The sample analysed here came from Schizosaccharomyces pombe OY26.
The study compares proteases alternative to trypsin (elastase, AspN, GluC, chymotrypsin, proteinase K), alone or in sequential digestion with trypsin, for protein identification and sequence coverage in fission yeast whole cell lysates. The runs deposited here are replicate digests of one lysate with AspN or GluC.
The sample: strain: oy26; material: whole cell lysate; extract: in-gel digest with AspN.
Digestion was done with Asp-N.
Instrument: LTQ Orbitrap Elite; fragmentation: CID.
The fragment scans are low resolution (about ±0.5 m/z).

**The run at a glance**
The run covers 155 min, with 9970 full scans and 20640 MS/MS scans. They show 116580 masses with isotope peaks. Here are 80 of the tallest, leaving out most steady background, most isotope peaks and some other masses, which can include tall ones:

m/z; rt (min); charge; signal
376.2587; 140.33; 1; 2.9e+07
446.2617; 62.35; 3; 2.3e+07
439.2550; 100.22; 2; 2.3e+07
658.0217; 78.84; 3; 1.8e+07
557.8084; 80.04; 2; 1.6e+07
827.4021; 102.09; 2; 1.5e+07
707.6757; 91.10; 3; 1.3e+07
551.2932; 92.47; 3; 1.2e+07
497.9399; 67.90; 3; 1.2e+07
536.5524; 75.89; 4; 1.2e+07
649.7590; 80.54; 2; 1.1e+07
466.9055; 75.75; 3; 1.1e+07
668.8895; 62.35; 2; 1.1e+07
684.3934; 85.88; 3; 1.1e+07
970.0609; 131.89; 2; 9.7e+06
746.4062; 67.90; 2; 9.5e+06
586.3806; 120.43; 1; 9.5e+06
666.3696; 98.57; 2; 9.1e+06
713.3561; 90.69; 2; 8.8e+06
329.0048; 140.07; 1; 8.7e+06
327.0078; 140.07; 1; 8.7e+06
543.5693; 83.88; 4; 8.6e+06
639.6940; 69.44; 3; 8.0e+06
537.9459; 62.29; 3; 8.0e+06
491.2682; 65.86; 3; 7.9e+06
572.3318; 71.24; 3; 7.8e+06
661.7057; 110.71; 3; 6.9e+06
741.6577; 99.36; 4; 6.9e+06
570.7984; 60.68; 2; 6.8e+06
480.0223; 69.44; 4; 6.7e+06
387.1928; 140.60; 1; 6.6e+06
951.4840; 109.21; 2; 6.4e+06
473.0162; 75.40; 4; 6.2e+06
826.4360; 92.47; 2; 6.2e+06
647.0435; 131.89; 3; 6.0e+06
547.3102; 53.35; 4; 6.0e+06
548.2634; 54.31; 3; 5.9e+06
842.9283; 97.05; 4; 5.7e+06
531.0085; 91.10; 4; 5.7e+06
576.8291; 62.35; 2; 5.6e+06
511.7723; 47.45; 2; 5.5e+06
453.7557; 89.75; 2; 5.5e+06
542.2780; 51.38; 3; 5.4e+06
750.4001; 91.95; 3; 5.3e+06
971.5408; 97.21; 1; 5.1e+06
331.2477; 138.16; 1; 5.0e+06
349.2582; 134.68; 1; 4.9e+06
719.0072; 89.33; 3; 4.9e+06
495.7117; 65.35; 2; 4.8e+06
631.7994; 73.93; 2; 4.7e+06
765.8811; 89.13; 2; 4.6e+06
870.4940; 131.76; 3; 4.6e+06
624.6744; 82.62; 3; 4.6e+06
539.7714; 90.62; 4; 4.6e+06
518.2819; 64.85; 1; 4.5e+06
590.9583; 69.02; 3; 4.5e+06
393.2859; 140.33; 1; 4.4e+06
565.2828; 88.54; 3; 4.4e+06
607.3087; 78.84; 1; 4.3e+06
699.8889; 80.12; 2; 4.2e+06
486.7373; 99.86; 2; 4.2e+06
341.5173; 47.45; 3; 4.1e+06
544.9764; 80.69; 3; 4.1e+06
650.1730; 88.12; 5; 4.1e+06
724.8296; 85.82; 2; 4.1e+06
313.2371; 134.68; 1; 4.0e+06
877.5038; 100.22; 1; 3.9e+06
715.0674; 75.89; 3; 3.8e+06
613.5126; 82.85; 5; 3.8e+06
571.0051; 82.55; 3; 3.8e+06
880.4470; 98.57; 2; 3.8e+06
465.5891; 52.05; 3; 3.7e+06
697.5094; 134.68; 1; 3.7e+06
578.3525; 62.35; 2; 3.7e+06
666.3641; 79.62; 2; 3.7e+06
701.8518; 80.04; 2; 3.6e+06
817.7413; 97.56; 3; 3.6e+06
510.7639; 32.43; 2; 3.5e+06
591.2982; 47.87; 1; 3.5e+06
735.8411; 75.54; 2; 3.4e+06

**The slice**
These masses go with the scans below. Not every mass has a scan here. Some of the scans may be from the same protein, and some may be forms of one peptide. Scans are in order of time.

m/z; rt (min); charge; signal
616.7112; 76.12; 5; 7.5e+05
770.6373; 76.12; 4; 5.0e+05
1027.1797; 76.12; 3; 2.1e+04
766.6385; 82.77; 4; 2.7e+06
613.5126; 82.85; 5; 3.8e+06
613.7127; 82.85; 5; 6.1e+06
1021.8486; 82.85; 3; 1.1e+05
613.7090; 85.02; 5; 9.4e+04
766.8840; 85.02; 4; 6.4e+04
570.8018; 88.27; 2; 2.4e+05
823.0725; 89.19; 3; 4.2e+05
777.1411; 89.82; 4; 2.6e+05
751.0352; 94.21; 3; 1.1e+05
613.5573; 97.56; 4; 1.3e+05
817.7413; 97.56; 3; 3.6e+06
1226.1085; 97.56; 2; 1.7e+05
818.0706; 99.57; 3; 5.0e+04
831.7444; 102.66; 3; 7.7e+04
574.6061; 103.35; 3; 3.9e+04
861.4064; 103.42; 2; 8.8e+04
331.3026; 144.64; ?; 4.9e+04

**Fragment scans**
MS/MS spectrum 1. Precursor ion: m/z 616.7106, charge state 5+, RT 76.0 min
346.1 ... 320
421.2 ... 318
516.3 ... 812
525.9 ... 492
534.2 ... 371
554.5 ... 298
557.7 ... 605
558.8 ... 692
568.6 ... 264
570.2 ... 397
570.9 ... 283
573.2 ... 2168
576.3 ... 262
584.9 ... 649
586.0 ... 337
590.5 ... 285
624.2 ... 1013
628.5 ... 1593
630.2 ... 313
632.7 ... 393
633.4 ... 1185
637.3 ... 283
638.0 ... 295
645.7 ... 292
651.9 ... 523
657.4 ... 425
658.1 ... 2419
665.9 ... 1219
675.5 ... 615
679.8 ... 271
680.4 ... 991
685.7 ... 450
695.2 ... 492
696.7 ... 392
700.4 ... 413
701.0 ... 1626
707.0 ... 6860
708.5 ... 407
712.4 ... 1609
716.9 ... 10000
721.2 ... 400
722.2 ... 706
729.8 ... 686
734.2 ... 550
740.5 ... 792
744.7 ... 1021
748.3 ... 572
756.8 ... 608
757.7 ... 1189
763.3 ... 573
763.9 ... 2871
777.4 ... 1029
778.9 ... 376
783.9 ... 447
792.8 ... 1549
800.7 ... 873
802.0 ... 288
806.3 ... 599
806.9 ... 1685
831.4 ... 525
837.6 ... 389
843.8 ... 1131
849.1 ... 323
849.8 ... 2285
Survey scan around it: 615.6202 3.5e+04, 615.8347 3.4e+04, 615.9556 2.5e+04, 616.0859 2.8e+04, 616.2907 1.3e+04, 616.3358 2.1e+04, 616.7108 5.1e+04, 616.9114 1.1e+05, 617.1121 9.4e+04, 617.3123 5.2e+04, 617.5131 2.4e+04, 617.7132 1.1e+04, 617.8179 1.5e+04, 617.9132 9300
Peaks accounted for: 658.1: y19+++ | 707.0: y20+++ | 792.8: b7 | 806.9: y23+++ | 849.8: b8
Proposed sequence: DTFGIEEGLM(ox)TTVHATTATQKTVDGPSKK (0.98)

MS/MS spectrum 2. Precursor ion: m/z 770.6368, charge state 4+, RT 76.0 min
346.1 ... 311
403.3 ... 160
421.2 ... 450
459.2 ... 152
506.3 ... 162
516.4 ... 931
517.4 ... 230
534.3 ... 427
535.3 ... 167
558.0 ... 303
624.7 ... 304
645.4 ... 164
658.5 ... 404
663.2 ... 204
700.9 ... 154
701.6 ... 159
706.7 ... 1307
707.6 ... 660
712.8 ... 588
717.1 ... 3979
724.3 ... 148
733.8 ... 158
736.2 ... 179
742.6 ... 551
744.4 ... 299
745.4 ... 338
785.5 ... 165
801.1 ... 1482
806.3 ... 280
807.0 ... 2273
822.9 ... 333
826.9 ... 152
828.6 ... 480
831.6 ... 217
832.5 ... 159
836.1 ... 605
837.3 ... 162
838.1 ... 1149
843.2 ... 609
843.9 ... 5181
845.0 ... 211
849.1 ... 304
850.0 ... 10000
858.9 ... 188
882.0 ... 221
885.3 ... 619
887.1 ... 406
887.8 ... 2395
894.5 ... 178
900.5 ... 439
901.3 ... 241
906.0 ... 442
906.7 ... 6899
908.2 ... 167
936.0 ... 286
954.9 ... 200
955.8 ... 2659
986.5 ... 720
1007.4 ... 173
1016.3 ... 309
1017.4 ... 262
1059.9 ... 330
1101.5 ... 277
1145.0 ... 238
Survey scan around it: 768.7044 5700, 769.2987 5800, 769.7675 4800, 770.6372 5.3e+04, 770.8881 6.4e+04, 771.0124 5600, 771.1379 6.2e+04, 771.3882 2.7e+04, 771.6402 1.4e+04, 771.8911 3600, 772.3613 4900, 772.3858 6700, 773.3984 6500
Peaks accounted for: 346.1: b3-H2O | 421.2: b4 | 516.4: y5 | 517.4: y5 isotope | 534.3: b5 | 535.3: b5 isotope | 663.2: b6 | 706.7: y20+++ | 801.1: b15-H2O++ | 831.6: y8
Proposed sequence: DTFGIEEGLM(ox)TTVHATTATQKTVDGPSKK (0.99)

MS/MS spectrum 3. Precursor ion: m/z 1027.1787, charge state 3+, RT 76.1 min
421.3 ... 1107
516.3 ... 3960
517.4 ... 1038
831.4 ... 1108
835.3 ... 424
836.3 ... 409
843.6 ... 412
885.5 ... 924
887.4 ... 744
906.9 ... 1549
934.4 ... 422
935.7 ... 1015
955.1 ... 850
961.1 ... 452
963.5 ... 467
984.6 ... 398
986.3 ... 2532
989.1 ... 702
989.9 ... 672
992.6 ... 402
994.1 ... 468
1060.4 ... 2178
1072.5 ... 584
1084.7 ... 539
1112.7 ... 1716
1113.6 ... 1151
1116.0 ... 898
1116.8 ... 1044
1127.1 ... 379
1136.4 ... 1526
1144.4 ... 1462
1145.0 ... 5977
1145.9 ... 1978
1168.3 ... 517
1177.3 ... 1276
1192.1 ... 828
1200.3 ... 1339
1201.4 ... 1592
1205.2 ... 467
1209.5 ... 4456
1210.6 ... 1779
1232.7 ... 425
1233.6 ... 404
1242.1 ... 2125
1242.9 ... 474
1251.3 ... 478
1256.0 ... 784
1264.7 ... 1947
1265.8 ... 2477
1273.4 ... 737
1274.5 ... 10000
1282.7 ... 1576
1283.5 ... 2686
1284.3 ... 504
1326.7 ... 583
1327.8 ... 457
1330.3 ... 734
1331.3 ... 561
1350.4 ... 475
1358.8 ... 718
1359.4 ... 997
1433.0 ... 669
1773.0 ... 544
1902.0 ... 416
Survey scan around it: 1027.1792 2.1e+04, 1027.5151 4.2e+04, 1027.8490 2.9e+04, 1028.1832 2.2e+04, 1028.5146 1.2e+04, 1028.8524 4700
Same neutral mass as scan 2, in a different charge state and at about the same time. The peaks in common include that scan's b4, y5 and y8.
Peaks accounted for: 421.3: b4 | 516.3: y5 | 517.4: y5 isotope | 831.4: y8 | 835.3: y16++ | 887.4: y25+++ | 906.9: b26+++ | 934.4: a9 | 935.7: y18++ | 955.1: y27+++ | 986.3: y19++ | 1116.0: y21++ or b21-H2O++ | 1145.0: y22++ | 1200.3: y23-H2O++ | 1209.5: y23++ | 1264.7: y24-H2O++ | 1282.7: b24++ | 1283.5: a12 | 1330.3: y25++ | 1358.8: y26++
Proposed sequence: DTFGIEEGLM(ox)TTVHATTATQKTVDGPSKK (0.90)

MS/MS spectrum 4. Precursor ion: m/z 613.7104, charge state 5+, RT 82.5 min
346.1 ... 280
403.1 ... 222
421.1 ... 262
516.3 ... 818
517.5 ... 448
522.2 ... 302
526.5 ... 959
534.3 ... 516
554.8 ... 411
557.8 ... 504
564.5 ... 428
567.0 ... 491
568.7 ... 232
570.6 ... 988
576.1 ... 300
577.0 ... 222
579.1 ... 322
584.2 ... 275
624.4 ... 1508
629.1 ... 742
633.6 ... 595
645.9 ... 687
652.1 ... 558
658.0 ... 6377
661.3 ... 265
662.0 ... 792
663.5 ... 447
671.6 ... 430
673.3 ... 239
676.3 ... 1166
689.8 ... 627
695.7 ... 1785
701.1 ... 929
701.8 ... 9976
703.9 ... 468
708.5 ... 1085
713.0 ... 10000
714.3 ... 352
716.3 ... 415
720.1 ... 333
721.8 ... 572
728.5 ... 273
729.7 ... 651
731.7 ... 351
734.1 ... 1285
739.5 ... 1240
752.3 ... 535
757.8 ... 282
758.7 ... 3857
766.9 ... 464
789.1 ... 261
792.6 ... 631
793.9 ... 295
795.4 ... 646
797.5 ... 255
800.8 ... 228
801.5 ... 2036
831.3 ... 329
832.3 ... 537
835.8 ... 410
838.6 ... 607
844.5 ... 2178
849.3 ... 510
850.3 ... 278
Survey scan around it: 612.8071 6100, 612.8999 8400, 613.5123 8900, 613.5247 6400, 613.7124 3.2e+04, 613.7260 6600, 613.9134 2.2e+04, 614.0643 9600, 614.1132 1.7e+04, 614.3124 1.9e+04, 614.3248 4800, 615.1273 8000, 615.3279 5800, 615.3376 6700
Peaks accounted for: 421.1: b4 | 516.3: y5 | 534.3: b5 | 624.4: y18+++ | 658.0: y19+++ | 701.8: y20+++ | 849.3: b8 | 850.3: b8 isotope
Proposed sequence: DTFGIEEGLMTTVHATTATQKTVDGPSKK at M+1 (0.75); or DTFGIEEGLMTTVHATTATQ(deam)KTVDGPSKK (0.10); or anything else (0.15)

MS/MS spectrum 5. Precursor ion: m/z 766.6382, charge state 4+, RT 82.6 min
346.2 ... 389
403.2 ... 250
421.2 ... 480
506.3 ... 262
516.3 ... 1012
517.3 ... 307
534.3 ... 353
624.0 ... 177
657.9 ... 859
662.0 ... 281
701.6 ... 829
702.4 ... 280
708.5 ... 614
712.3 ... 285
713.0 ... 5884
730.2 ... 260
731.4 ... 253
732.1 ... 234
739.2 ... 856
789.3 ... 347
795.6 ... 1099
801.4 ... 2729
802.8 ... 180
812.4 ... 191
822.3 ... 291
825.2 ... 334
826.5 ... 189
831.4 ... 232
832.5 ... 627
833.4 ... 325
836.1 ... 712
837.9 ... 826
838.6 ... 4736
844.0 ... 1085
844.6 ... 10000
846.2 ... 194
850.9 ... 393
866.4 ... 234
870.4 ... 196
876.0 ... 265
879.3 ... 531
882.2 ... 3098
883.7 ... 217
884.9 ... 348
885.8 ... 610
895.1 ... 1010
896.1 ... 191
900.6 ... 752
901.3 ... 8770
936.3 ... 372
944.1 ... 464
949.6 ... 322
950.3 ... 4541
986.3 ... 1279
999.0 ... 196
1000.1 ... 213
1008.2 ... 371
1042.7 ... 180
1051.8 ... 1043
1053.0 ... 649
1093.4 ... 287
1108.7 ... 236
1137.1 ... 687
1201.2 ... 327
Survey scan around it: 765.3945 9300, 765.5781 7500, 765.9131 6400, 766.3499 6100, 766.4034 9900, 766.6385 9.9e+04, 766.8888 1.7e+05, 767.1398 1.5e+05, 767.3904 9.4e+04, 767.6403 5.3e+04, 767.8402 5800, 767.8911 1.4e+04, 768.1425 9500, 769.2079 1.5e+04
Compared with scan 3, this peptide measures about 15.99 Da lighter. Recurring here: scan 3's b4, y5 and y19++. Moved by the same mass, divided by the ion's charge: scan 3's y23++ to 1201.2, y25+++ to 882.2, y27+++ to 950.3.
Peaks accounted for: 346.2: b3-H2O | 403.2: b4-H2O | 421.2: b4 | 516.3: y5 | 517.3: y5 isotope | 534.3: b5 | 657.9: y19+++ | 701.6: y20+++ | 739.2: y21+++ or b21-H2O+++ | 801.4: y23+++ | 882.2: y25+++ | 884.9: y17++ | 950.3: y27+++ | 986.3: y19++ | 1051.8: y20++ | 1093.4: b10 | 1201.2: y23++
Proposed sequence: DTFGIEEGLMTTVHATTATQKTVDGPSKK (0.99)

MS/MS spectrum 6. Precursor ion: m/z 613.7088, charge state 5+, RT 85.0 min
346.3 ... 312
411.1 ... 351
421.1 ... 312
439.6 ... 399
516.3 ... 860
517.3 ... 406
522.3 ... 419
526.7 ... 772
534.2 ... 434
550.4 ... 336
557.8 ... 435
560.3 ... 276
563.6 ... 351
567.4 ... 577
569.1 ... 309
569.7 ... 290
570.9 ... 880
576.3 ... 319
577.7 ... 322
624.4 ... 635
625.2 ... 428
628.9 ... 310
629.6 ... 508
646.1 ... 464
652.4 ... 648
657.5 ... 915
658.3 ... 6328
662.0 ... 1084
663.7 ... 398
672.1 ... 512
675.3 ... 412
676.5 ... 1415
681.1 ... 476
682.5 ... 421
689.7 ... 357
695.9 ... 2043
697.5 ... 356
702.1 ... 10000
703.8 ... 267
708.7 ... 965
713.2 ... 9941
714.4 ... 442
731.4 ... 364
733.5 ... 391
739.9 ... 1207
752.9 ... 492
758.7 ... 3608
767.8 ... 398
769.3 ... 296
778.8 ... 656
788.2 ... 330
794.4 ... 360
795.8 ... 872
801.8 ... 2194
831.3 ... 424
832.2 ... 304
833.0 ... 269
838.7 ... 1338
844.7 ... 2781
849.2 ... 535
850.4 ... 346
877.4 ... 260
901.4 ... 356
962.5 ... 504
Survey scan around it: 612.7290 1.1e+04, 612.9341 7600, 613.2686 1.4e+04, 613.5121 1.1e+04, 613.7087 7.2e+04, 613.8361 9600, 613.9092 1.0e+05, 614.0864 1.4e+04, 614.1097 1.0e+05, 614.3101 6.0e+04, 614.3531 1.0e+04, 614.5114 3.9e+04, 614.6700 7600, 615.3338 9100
Relative to scan 5, the neutral mass is about 0.98 Da heavier. Recurring here: scan 5's b4, b5, y5, y19+++ and y20+++.
Peaks accounted for: 421.1: b4 | 516.3: y5 | 534.2: b5 | 658.3: y19+++ | 702.1: y20+++ | 758.7: y22+++ | 801.8: b15++ | 838.7: y24-H2O+++ or y24-NH3+++ | 849.2: b8 | 850.4: b8 isotope | 962.5: b9
Proposed sequence: DTFGIEEGLMTTVHATTATQ(deam)KTVDGPSKK (0.55); or DTFGIEEGLMTTVHATTATQKTVDGPSKK at M+1 (0.05); or anything else (0.40)

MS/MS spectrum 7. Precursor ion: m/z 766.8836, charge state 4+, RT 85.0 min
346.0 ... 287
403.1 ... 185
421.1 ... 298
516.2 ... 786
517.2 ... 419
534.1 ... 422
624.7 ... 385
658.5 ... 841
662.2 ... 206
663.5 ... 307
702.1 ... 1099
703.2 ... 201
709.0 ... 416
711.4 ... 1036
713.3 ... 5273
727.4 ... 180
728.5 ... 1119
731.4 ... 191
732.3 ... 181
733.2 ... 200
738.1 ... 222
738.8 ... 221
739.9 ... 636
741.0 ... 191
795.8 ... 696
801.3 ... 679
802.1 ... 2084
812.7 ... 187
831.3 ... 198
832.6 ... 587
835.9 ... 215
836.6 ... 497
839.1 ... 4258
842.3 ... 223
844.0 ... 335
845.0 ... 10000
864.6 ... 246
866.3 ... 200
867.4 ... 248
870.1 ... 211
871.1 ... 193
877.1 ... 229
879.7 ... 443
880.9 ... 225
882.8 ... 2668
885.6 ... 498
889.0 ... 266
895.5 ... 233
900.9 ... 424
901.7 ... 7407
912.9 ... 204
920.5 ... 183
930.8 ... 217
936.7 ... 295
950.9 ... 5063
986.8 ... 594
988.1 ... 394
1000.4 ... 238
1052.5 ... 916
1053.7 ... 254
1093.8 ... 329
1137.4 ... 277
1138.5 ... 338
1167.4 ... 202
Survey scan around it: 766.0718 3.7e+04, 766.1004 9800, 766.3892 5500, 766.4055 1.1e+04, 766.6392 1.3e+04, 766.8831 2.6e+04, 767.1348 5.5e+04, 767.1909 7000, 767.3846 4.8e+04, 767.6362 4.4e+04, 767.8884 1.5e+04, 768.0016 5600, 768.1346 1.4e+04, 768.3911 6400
Peaks accounted for: 421.1: b4 | 663.5: b6 | 702.1: y20+++ | 713.3: y7-NH3 | 802.1: b15++ | 835.9: y16++ | 885.6: y17++ | 1052.5: y20++
Proposed sequence: DTFGIEEGLMTTVHATTATQ(deam)KTVDGPSKK (0.45); or anything else (0.55)

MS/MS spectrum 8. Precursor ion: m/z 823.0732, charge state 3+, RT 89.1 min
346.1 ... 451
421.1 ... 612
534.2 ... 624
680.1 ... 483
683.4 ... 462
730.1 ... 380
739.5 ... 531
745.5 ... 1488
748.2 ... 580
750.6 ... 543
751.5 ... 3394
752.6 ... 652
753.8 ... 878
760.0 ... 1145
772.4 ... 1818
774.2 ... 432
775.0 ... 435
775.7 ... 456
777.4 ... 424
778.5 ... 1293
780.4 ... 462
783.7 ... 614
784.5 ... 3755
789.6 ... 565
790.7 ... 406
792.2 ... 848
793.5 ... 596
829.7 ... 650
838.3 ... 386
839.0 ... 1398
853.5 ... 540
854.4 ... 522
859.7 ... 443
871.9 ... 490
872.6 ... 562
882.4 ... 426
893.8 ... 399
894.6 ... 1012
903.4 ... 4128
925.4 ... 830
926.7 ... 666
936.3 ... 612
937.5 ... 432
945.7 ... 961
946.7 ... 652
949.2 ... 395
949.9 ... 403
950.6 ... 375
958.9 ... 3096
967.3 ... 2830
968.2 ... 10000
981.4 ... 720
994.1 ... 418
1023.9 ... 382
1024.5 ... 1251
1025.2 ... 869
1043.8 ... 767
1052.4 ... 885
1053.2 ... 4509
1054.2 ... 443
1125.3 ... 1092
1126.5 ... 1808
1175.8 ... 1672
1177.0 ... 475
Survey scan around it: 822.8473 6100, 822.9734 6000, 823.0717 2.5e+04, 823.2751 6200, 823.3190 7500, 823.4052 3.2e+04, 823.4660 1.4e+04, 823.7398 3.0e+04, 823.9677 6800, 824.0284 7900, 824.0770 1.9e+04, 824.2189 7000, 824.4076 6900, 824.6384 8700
Against scan 3, the neutral mass is about 612.32 Da lighter. Shared peaks include scan 3's b4. Moved by the same mass, divided by the ion's charge: scan 3's y19++ to 680.1 (y13++ here), y23++ to 903.4 (y17++ here), y27+++ to 751.5 (y21+++ here).
Peaks accounted for: 421.1: b4 | 534.2: b5 | 680.1: y13++ | 751.5: y21+++ | 753.8: y14++ | 784.5: b22+++ | 792.2: b7 | 903.4: y17++ | 967.3: y18++ | 1125.3: b21++ | 1126.5: y21++ | 1175.8: b22++
Proposed sequence: DTFGIEEGLM(ox)TTVHATTATQKTV (0.99)

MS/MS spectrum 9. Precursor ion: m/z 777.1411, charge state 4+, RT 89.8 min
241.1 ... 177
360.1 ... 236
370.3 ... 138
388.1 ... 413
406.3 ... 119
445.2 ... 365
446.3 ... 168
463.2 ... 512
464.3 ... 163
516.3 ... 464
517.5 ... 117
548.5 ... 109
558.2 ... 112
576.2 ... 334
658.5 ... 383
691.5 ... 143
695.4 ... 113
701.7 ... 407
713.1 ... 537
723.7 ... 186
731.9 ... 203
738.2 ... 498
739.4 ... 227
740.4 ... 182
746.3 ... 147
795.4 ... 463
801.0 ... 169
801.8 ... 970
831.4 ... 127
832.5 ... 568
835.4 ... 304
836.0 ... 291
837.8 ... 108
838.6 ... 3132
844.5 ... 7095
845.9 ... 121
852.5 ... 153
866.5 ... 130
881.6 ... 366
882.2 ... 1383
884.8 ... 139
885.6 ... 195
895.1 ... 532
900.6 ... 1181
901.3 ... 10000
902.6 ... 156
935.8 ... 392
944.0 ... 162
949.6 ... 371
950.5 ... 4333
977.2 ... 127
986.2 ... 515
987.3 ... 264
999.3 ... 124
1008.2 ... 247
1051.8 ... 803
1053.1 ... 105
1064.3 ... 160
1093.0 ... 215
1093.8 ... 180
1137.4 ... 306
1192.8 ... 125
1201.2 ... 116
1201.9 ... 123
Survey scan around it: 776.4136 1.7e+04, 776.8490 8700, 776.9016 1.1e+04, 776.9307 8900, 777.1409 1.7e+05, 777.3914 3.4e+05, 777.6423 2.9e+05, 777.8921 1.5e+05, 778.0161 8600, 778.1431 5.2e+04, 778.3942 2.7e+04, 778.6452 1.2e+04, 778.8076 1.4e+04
Compared with scan 5, the neutral mass is about 42.01 Da heavier. Shared peaks include scan 5's y5, y19++, y20++, y20+++ and y25+++. Moved by the same mass: scan 5's b4 to 463.2, b5 to 576.2.
Peaks accounted for: 388.1: b3-H2O | 445.2: b4-H2O | 463.2: b4 | 464.3: b4 isotope | 516.3: y5 | 517.5: y5 isotope | 576.2: b5 | 701.7: y20+++ | 835.4: y16++ | 844.5: y24+++ | 882.2: y25+++ | 901.3: y26+++ | 935.8: y18++ | 986.2: y19++ | 1051.8: y20++
Proposed sequence: (ac)-DTFGIEEGLMTTVHATTATQKTVDGPSKK (0.80); or anything else (0.20)

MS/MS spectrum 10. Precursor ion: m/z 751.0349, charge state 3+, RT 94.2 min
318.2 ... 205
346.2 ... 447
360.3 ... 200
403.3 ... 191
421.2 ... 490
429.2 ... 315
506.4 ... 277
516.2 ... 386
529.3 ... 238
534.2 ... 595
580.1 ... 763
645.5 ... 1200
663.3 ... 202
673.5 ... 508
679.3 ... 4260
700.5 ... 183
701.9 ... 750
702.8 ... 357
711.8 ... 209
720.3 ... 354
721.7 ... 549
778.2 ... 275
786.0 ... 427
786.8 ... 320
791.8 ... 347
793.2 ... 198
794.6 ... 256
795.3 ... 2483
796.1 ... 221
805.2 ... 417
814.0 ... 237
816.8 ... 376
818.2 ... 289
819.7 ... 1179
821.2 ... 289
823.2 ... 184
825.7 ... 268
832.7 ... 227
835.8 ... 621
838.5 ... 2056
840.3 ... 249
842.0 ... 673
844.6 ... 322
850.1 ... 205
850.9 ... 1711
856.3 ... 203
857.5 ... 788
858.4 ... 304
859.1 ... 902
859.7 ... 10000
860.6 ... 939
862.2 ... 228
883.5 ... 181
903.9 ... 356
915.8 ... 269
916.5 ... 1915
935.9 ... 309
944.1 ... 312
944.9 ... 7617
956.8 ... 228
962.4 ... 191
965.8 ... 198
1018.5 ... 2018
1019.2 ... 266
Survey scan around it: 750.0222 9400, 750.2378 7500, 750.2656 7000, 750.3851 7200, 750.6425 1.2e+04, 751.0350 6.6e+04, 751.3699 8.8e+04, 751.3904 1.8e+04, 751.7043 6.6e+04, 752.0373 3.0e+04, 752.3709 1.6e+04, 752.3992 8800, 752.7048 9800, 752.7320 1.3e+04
Against scan 5, the neutral mass is about 812.44 Da lighter. Shared peaks include scan 5's b4 and b5. Moved by the same mass, divided by the ion's charge: scan 5's y20++ to 645.5 (y12++ here), y23++ to 795.3 (y15++ here), y27+++ to 679.3 (y19+++ here).
Peaks accounted for: 346.2: b3-H2O | 421.2: b4 | 516.2: b5-H2O | 529.3: y10++ | 534.2: b5 | 645.5: y12++ | 663.3: b6 | 679.3: y19+++ | 701.9: y13++ | 720.3: y7 | 795.3: y15++ | 850.9: y16-H2O++ or y16-NH3++ | 857.5: y8 | 858.4: y8 isotope | 859.7: y16++ | 944.9: y18++ | 962.4: b9 | 1018.5: y19++
Proposed sequence: DTFGIEEGLMTTVHATTATQK (0.99)

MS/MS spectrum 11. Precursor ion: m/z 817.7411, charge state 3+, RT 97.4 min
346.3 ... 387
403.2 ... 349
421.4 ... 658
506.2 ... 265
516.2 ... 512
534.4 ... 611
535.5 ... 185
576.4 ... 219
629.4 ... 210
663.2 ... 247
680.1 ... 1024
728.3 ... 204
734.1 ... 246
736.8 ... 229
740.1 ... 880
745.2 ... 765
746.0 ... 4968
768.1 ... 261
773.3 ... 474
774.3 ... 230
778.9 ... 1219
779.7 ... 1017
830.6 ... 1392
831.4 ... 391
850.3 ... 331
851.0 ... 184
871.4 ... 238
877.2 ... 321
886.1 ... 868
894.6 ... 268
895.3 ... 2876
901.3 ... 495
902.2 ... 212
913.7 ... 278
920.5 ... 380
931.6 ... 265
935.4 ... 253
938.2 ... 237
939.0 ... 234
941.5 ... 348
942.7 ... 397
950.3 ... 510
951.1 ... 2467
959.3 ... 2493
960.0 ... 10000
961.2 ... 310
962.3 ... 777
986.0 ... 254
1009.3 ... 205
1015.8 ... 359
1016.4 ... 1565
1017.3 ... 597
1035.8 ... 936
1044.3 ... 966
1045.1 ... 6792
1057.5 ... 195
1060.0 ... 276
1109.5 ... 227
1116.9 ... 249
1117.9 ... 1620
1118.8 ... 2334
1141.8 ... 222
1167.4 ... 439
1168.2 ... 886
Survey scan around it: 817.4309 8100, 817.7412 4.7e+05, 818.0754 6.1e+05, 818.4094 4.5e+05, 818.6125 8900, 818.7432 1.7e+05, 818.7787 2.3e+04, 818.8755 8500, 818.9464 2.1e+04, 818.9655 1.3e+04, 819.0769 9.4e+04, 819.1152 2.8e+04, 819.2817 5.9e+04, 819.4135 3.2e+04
Compared with scan 8, the neutral mass is about 16.00 Da lighter. Recurring here: that scan's b4, b5 and y13++. Moved by the same mass, divided by the ion's charge: scan 8's b22+++ to 778.9, y17++ to 895.3.
Peaks accounted for: 346.3: b3-H2O | 421.4: b4 | 534.4: b5 | 535.5: b5 isotope | 576.4: y5 | 680.1: y13++ | 778.9: b22+++ | 830.6: y16++ | 886.1: y17-H2O++ | 895.3: y17++ | 920.5: y9 | 960.0: y18++ | 1016.4: y19++ | 1035.8: y20-H2O++
Proposed sequence: DTFGIEEGLMTTVHATTATQKTV (0.99)

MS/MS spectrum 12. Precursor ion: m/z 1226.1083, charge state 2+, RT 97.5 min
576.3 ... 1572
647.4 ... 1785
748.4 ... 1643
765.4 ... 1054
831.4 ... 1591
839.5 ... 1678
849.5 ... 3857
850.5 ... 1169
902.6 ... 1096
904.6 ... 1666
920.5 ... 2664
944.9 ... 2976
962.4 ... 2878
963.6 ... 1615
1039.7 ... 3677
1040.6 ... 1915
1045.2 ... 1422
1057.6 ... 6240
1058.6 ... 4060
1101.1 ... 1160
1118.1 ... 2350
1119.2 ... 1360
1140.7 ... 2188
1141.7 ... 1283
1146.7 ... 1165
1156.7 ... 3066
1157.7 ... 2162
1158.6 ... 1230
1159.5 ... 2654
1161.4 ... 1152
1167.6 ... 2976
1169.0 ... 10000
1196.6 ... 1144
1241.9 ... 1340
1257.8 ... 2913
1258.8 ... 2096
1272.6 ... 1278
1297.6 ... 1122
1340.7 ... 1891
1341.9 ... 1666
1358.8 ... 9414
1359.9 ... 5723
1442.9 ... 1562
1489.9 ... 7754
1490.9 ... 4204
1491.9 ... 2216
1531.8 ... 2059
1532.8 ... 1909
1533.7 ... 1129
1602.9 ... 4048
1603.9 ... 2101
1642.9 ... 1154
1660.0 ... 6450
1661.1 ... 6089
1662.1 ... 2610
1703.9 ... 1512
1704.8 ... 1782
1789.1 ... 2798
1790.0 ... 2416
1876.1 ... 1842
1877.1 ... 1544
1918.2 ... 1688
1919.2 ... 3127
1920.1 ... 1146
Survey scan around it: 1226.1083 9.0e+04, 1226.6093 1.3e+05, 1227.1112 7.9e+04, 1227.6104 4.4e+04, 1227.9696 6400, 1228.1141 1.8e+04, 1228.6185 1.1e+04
Against scan 10, the neutral mass is about 200.12 Da heavier. The peaks in common include that scan's b9. Shifted by that mass, divided by the ion's charge: scan 10's y7 to 920.5 (y9 here), y8 to 1057.6 (y10 here), y19++ to 1118.1 (y21++ here).
Peaks accounted for: 576.3: y5 | 647.4: y6 | 748.4: y7 | 831.4: b8-H2O | 849.5: b8 or y8 | 902.6: y9-H2O | 920.5: y9 | 962.4: b9 | 963.6: b9 isotope | 1039.7: y10-H2O | 1040.6: y10-H2O isotope | 1057.6: y10 | 1058.6: y10 isotope | 1118.1: y21++ | 1156.7: y11 | 1157.7: y11 isotope | 1169.0: y22++ | 1257.8: y12 | 1258.8: y12 isotope | 1340.7: y13-H2O | 1341.9: y13-H2O isotope | 1358.8: y13 | 1359.9: y13 isotope | 1489.9: y14 | 1490.9: y14 isotope | 1531.8: b14 | 1532.8: b14 isotope | 1602.9: y15 | 1603.9: y15 isotope | 1642.9: y16-NH3 | 1660.0: y16 | 1661.1: y16 isotope | 1703.9: b16 | 1704.8: b16 isotope | 1789.1: y17 | 1790.0: y17 isotope | 1876.1: b18 | 1877.1: b18 isotope | 1918.2: y18
Proposed sequence: DTFGIEEGLMTTVHATTATQKTV (0.99)

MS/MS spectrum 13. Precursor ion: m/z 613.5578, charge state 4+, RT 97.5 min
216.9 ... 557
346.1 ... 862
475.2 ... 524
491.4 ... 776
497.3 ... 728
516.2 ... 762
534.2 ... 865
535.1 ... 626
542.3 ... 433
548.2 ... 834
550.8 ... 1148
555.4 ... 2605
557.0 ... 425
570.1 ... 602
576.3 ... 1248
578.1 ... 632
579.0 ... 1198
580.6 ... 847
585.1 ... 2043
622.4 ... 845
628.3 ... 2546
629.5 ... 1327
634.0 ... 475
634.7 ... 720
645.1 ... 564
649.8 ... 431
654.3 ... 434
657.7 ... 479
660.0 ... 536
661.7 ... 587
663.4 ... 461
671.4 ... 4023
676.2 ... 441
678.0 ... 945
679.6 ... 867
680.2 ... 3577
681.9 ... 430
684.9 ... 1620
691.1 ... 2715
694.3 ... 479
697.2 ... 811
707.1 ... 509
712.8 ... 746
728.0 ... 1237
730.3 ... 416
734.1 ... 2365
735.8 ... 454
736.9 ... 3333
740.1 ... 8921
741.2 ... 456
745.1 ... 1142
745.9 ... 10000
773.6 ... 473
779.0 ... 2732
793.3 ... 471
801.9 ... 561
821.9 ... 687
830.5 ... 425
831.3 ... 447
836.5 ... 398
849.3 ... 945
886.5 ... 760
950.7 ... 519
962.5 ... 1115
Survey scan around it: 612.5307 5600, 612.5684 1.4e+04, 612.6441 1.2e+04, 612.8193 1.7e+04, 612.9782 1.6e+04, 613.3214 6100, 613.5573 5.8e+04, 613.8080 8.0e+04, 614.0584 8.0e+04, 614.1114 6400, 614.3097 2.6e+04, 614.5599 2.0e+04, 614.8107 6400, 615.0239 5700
The same neutral mass as scan 11, at another charge and at about the same time. The peaks in common include scan 11's b5, b22+++, y5, y13++ and y16++.
Peaks accounted for: 216.9: b2 | 346.1: b3-H2O | 475.2: y4 | 516.2: b5-H2O | 534.2: b5 | 576.3: y5 | 579.0: y11++ | 678.0: y19+++ | 680.2: y13++ | 730.3: y7-H2O | 745.1: b21+++ or y14++ | 779.0: b22+++ | 830.5: y16++ | 849.3: b8 | 962.5: b9
Proposed sequence: DTFGIEEGLMTTVHATTATQKTV (0.99)

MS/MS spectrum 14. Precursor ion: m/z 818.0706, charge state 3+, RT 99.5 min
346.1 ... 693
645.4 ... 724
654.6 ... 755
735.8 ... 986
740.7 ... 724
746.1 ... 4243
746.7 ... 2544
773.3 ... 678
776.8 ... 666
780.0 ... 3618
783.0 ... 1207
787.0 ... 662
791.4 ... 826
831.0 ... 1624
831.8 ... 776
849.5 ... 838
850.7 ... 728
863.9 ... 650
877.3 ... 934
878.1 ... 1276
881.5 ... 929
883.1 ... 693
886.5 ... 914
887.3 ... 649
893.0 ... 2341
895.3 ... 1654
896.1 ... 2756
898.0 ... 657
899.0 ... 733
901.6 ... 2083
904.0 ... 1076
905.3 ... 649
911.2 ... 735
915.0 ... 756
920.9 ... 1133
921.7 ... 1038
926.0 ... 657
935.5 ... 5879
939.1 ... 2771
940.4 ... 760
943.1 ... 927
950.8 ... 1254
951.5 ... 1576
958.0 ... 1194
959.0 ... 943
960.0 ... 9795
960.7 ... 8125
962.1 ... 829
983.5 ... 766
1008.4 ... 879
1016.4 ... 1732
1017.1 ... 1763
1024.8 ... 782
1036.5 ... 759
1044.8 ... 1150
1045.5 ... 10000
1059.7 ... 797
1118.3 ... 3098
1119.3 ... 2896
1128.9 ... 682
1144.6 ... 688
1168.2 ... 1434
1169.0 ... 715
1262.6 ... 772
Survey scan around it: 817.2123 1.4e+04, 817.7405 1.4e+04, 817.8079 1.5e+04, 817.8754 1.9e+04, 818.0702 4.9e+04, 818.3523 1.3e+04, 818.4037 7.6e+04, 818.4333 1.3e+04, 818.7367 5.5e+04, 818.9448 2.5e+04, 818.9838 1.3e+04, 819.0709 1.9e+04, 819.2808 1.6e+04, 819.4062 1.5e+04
Relative to scan 11, this peptide measures about 0.99 Da heavier. Recurring here: that scan's y16++, y17++, y18++ and y19++.
Peaks accounted for: 346.1: b3-H2O | 645.4: b6-H2O | 746.1: y14++ | 780.0: y22+++ | 831.0: y16++ | 849.5: b8 | 886.5: y17-H2O++ | 895.3: y17++ | 960.0: y18++ | 1016.4: y19++ | 1045.5: y20++ | 1168.2: b22++
Proposed sequence: DTFGIEEGLMTTVHATTATQ(deam)KTV (0.55); or anything else (0.45)

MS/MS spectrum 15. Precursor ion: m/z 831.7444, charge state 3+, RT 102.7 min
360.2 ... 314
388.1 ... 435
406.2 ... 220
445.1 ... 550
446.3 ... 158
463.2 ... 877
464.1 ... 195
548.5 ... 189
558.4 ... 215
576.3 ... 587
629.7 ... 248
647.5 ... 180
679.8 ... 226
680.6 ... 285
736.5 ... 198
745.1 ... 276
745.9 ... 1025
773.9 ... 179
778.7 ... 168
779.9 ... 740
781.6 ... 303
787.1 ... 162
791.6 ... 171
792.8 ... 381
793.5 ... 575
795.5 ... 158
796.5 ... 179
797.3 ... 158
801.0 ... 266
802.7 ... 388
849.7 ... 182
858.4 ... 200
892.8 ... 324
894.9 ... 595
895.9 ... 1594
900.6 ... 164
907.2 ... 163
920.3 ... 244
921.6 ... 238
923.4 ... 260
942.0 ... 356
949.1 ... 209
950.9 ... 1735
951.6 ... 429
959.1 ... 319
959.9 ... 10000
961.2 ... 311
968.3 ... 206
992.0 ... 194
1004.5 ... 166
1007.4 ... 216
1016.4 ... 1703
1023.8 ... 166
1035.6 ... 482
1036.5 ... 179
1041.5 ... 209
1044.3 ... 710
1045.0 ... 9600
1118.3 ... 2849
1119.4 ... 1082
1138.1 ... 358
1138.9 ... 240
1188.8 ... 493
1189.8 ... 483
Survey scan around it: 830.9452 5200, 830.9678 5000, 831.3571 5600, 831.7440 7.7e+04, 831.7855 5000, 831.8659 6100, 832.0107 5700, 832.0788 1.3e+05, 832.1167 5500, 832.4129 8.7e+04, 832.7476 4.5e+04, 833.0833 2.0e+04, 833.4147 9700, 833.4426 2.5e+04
Against scan 11, this peptide measures about 42.01 Da heavier. Recurring here: that scan's y13++, y17++ and y19++. Shifted by that mass: that scan's b4 to 463.2.
Peaks accounted for: 388.1: b3-H2O | 406.2: b3 | 445.1: b4-H2O | 446.3: b4-H2O isotope | 463.2: b4 | 464.1: b4 isotope | 679.8: y13++ | 745.9: y14++ or y21+++ | 894.9: y17++ | 959.9: y18++ or b18++ | 1016.4: y19++ | 1045.0: y20++ | 1118.3: y21++ | 1138.1: b21++ | 1188.8: b22++
Proposed sequence: (ac)-DTFGIEEGLMTTVHATTATQKTV (0.75); or anything else (0.25)

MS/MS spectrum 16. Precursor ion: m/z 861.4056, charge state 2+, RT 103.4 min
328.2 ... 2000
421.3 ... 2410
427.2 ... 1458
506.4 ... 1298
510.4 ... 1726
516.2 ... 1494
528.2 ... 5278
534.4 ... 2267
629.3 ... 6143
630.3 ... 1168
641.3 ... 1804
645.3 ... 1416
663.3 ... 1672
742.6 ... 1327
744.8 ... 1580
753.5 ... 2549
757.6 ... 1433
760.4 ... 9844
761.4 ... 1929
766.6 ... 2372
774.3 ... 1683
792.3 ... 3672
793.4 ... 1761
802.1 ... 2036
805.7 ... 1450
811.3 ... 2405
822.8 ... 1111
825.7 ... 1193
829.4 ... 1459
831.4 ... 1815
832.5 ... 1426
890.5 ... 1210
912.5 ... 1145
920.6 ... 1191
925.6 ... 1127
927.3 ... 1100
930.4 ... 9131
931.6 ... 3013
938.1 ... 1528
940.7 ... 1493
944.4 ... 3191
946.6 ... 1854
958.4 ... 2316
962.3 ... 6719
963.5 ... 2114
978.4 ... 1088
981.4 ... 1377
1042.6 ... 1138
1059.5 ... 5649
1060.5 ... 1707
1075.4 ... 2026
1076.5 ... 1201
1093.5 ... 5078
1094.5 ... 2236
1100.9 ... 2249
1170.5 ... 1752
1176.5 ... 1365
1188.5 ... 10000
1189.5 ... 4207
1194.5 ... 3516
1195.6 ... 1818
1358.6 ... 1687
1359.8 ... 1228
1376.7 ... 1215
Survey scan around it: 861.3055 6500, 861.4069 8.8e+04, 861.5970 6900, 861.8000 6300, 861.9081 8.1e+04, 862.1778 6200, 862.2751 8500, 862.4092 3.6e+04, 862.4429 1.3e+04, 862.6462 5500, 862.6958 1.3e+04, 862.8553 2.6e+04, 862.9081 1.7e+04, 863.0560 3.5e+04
Against scan 10, this peptide measures about 529.29 Da lighter. Recurring here: scan 10's b5, b6 and b9. Moved by the same mass, divided by the ion's charge: scan 10's y8 to 328.2 (y3 here), y19++ to 753.5 (y14++ here).
Peaks accounted for: 328.2: y3 | 427.2: y4 | 516.2: b5-H2O | 528.2: y5 | 534.4: b5 | 629.3: y6 | 630.3: y6 isotope | 645.3: b6-H2O | 663.3: b6 | 753.5: y14++ | 760.4: y7 | 761.4: y7 isotope | 774.3: b7-H2O | 792.3: b7 | 793.4: b7 isotope | 831.4: b8-H2O | 912.5: y9-H2O | 930.4: y9 | 944.4: b9-H2O | 962.3: b9 | 1059.5: y10 | 1060.5: y10 isotope | 1075.4: b10-H2O | 1076.5: b10-H2O isotope | 1093.5: b10 | 1094.5: b10 isotope | 1170.5: y11-H2O | 1176.5: b11-H2O | 1188.5: y11 | 1189.5: y11 isotope | 1194.5: b11 | 1195.6: b11 isotope | 1358.6: y13
Proposed sequence: DTFGIEEGLMTTVHAT (0.99)

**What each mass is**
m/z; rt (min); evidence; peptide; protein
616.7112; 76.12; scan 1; DTFGIEEGLM(ox)TTVHATTATQKTVDGPSKK; tdh1 (or a close relative)
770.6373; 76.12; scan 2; DTFGIEEGLM(ox)TTVHATTATQKTVDGPSKK; tdh1 (or a close relative)
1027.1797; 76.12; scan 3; DTFGIEEGLM(ox)TTVHATTATQKTVDGPSKK; tdh1 (or a close relative)
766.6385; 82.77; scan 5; DTFGIEEGLMTTVHATTATQKTVDGPSKK; tdh1 (or a close relative)
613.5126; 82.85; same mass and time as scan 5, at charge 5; DTFGIEEGLMTTVHATTATQKTVDGPSKK; tdh1 (or a close relative)
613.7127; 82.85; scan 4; DTFGIEEGLMTTVHATTATQKTVDGPSKK at M+1 (uncertain); tdh1 (or a close relative)
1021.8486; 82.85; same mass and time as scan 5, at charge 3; DTFGIEEGLMTTVHATTATQKTVDGPSKK; tdh1 (or a close relative)
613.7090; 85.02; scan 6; DTFGIEEGLMTTVHATTATQ(deam)KTVDGPSKK (uncertain); tdh1 (or a close relative), if the peptide is right
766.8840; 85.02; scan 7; DTFGIEEGLMTTVHATTATQ(deam)KTVDGPSKK (only a guess); tdh1 (or a close relative), if the peptide is right
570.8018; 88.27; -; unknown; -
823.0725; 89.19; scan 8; DTFGIEEGLM(ox)TTVHATTATQKTV; tdh1 (or a close relative)
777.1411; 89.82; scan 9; (ac)-DTFGIEEGLMTTVHATTATQKTVDGPSKK (uncertain); tdh1 (or a close relative), if the peptide is right
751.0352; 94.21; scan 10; DTFGIEEGLMTTVHATTATQK; tdh1 (or a close relative)
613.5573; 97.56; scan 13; DTFGIEEGLMTTVHATTATQKTV; tdh1 (or a close relative)
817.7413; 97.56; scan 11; DTFGIEEGLMTTVHATTATQKTV; tdh1 (or a close relative)
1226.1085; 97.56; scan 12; DTFGIEEGLMTTVHATTATQKTV; tdh1 (or a close relative)
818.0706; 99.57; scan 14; DTFGIEEGLMTTVHATTATQ(deam)KTV (uncertain); tdh1 (or a close relative), if the peptide is right
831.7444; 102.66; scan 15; (ac)-DTFGIEEGLMTTVHATTATQKTV (uncertain); tdh1 (or a close relative), if the peptide is right
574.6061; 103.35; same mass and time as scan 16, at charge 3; DTFGIEEGLMTTVHAT; tdh1 (or a close relative)
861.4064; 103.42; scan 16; DTFGIEEGLMTTVHAT; tdh1 (or a close relative)
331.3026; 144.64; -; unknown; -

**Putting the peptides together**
- Scans 1, 2, 3, 4, 5, 8, 10, 11, 12, 13 and 16: 4 peptides of Glyceraldehyde-3-phosphate dehydrogenase 1 (tdh1, P78958). These scans cover residues 166-194 of its 336 residues. Each could also come from a close relative. Scans 6, 7, 9, 14 and 15 may belong here too.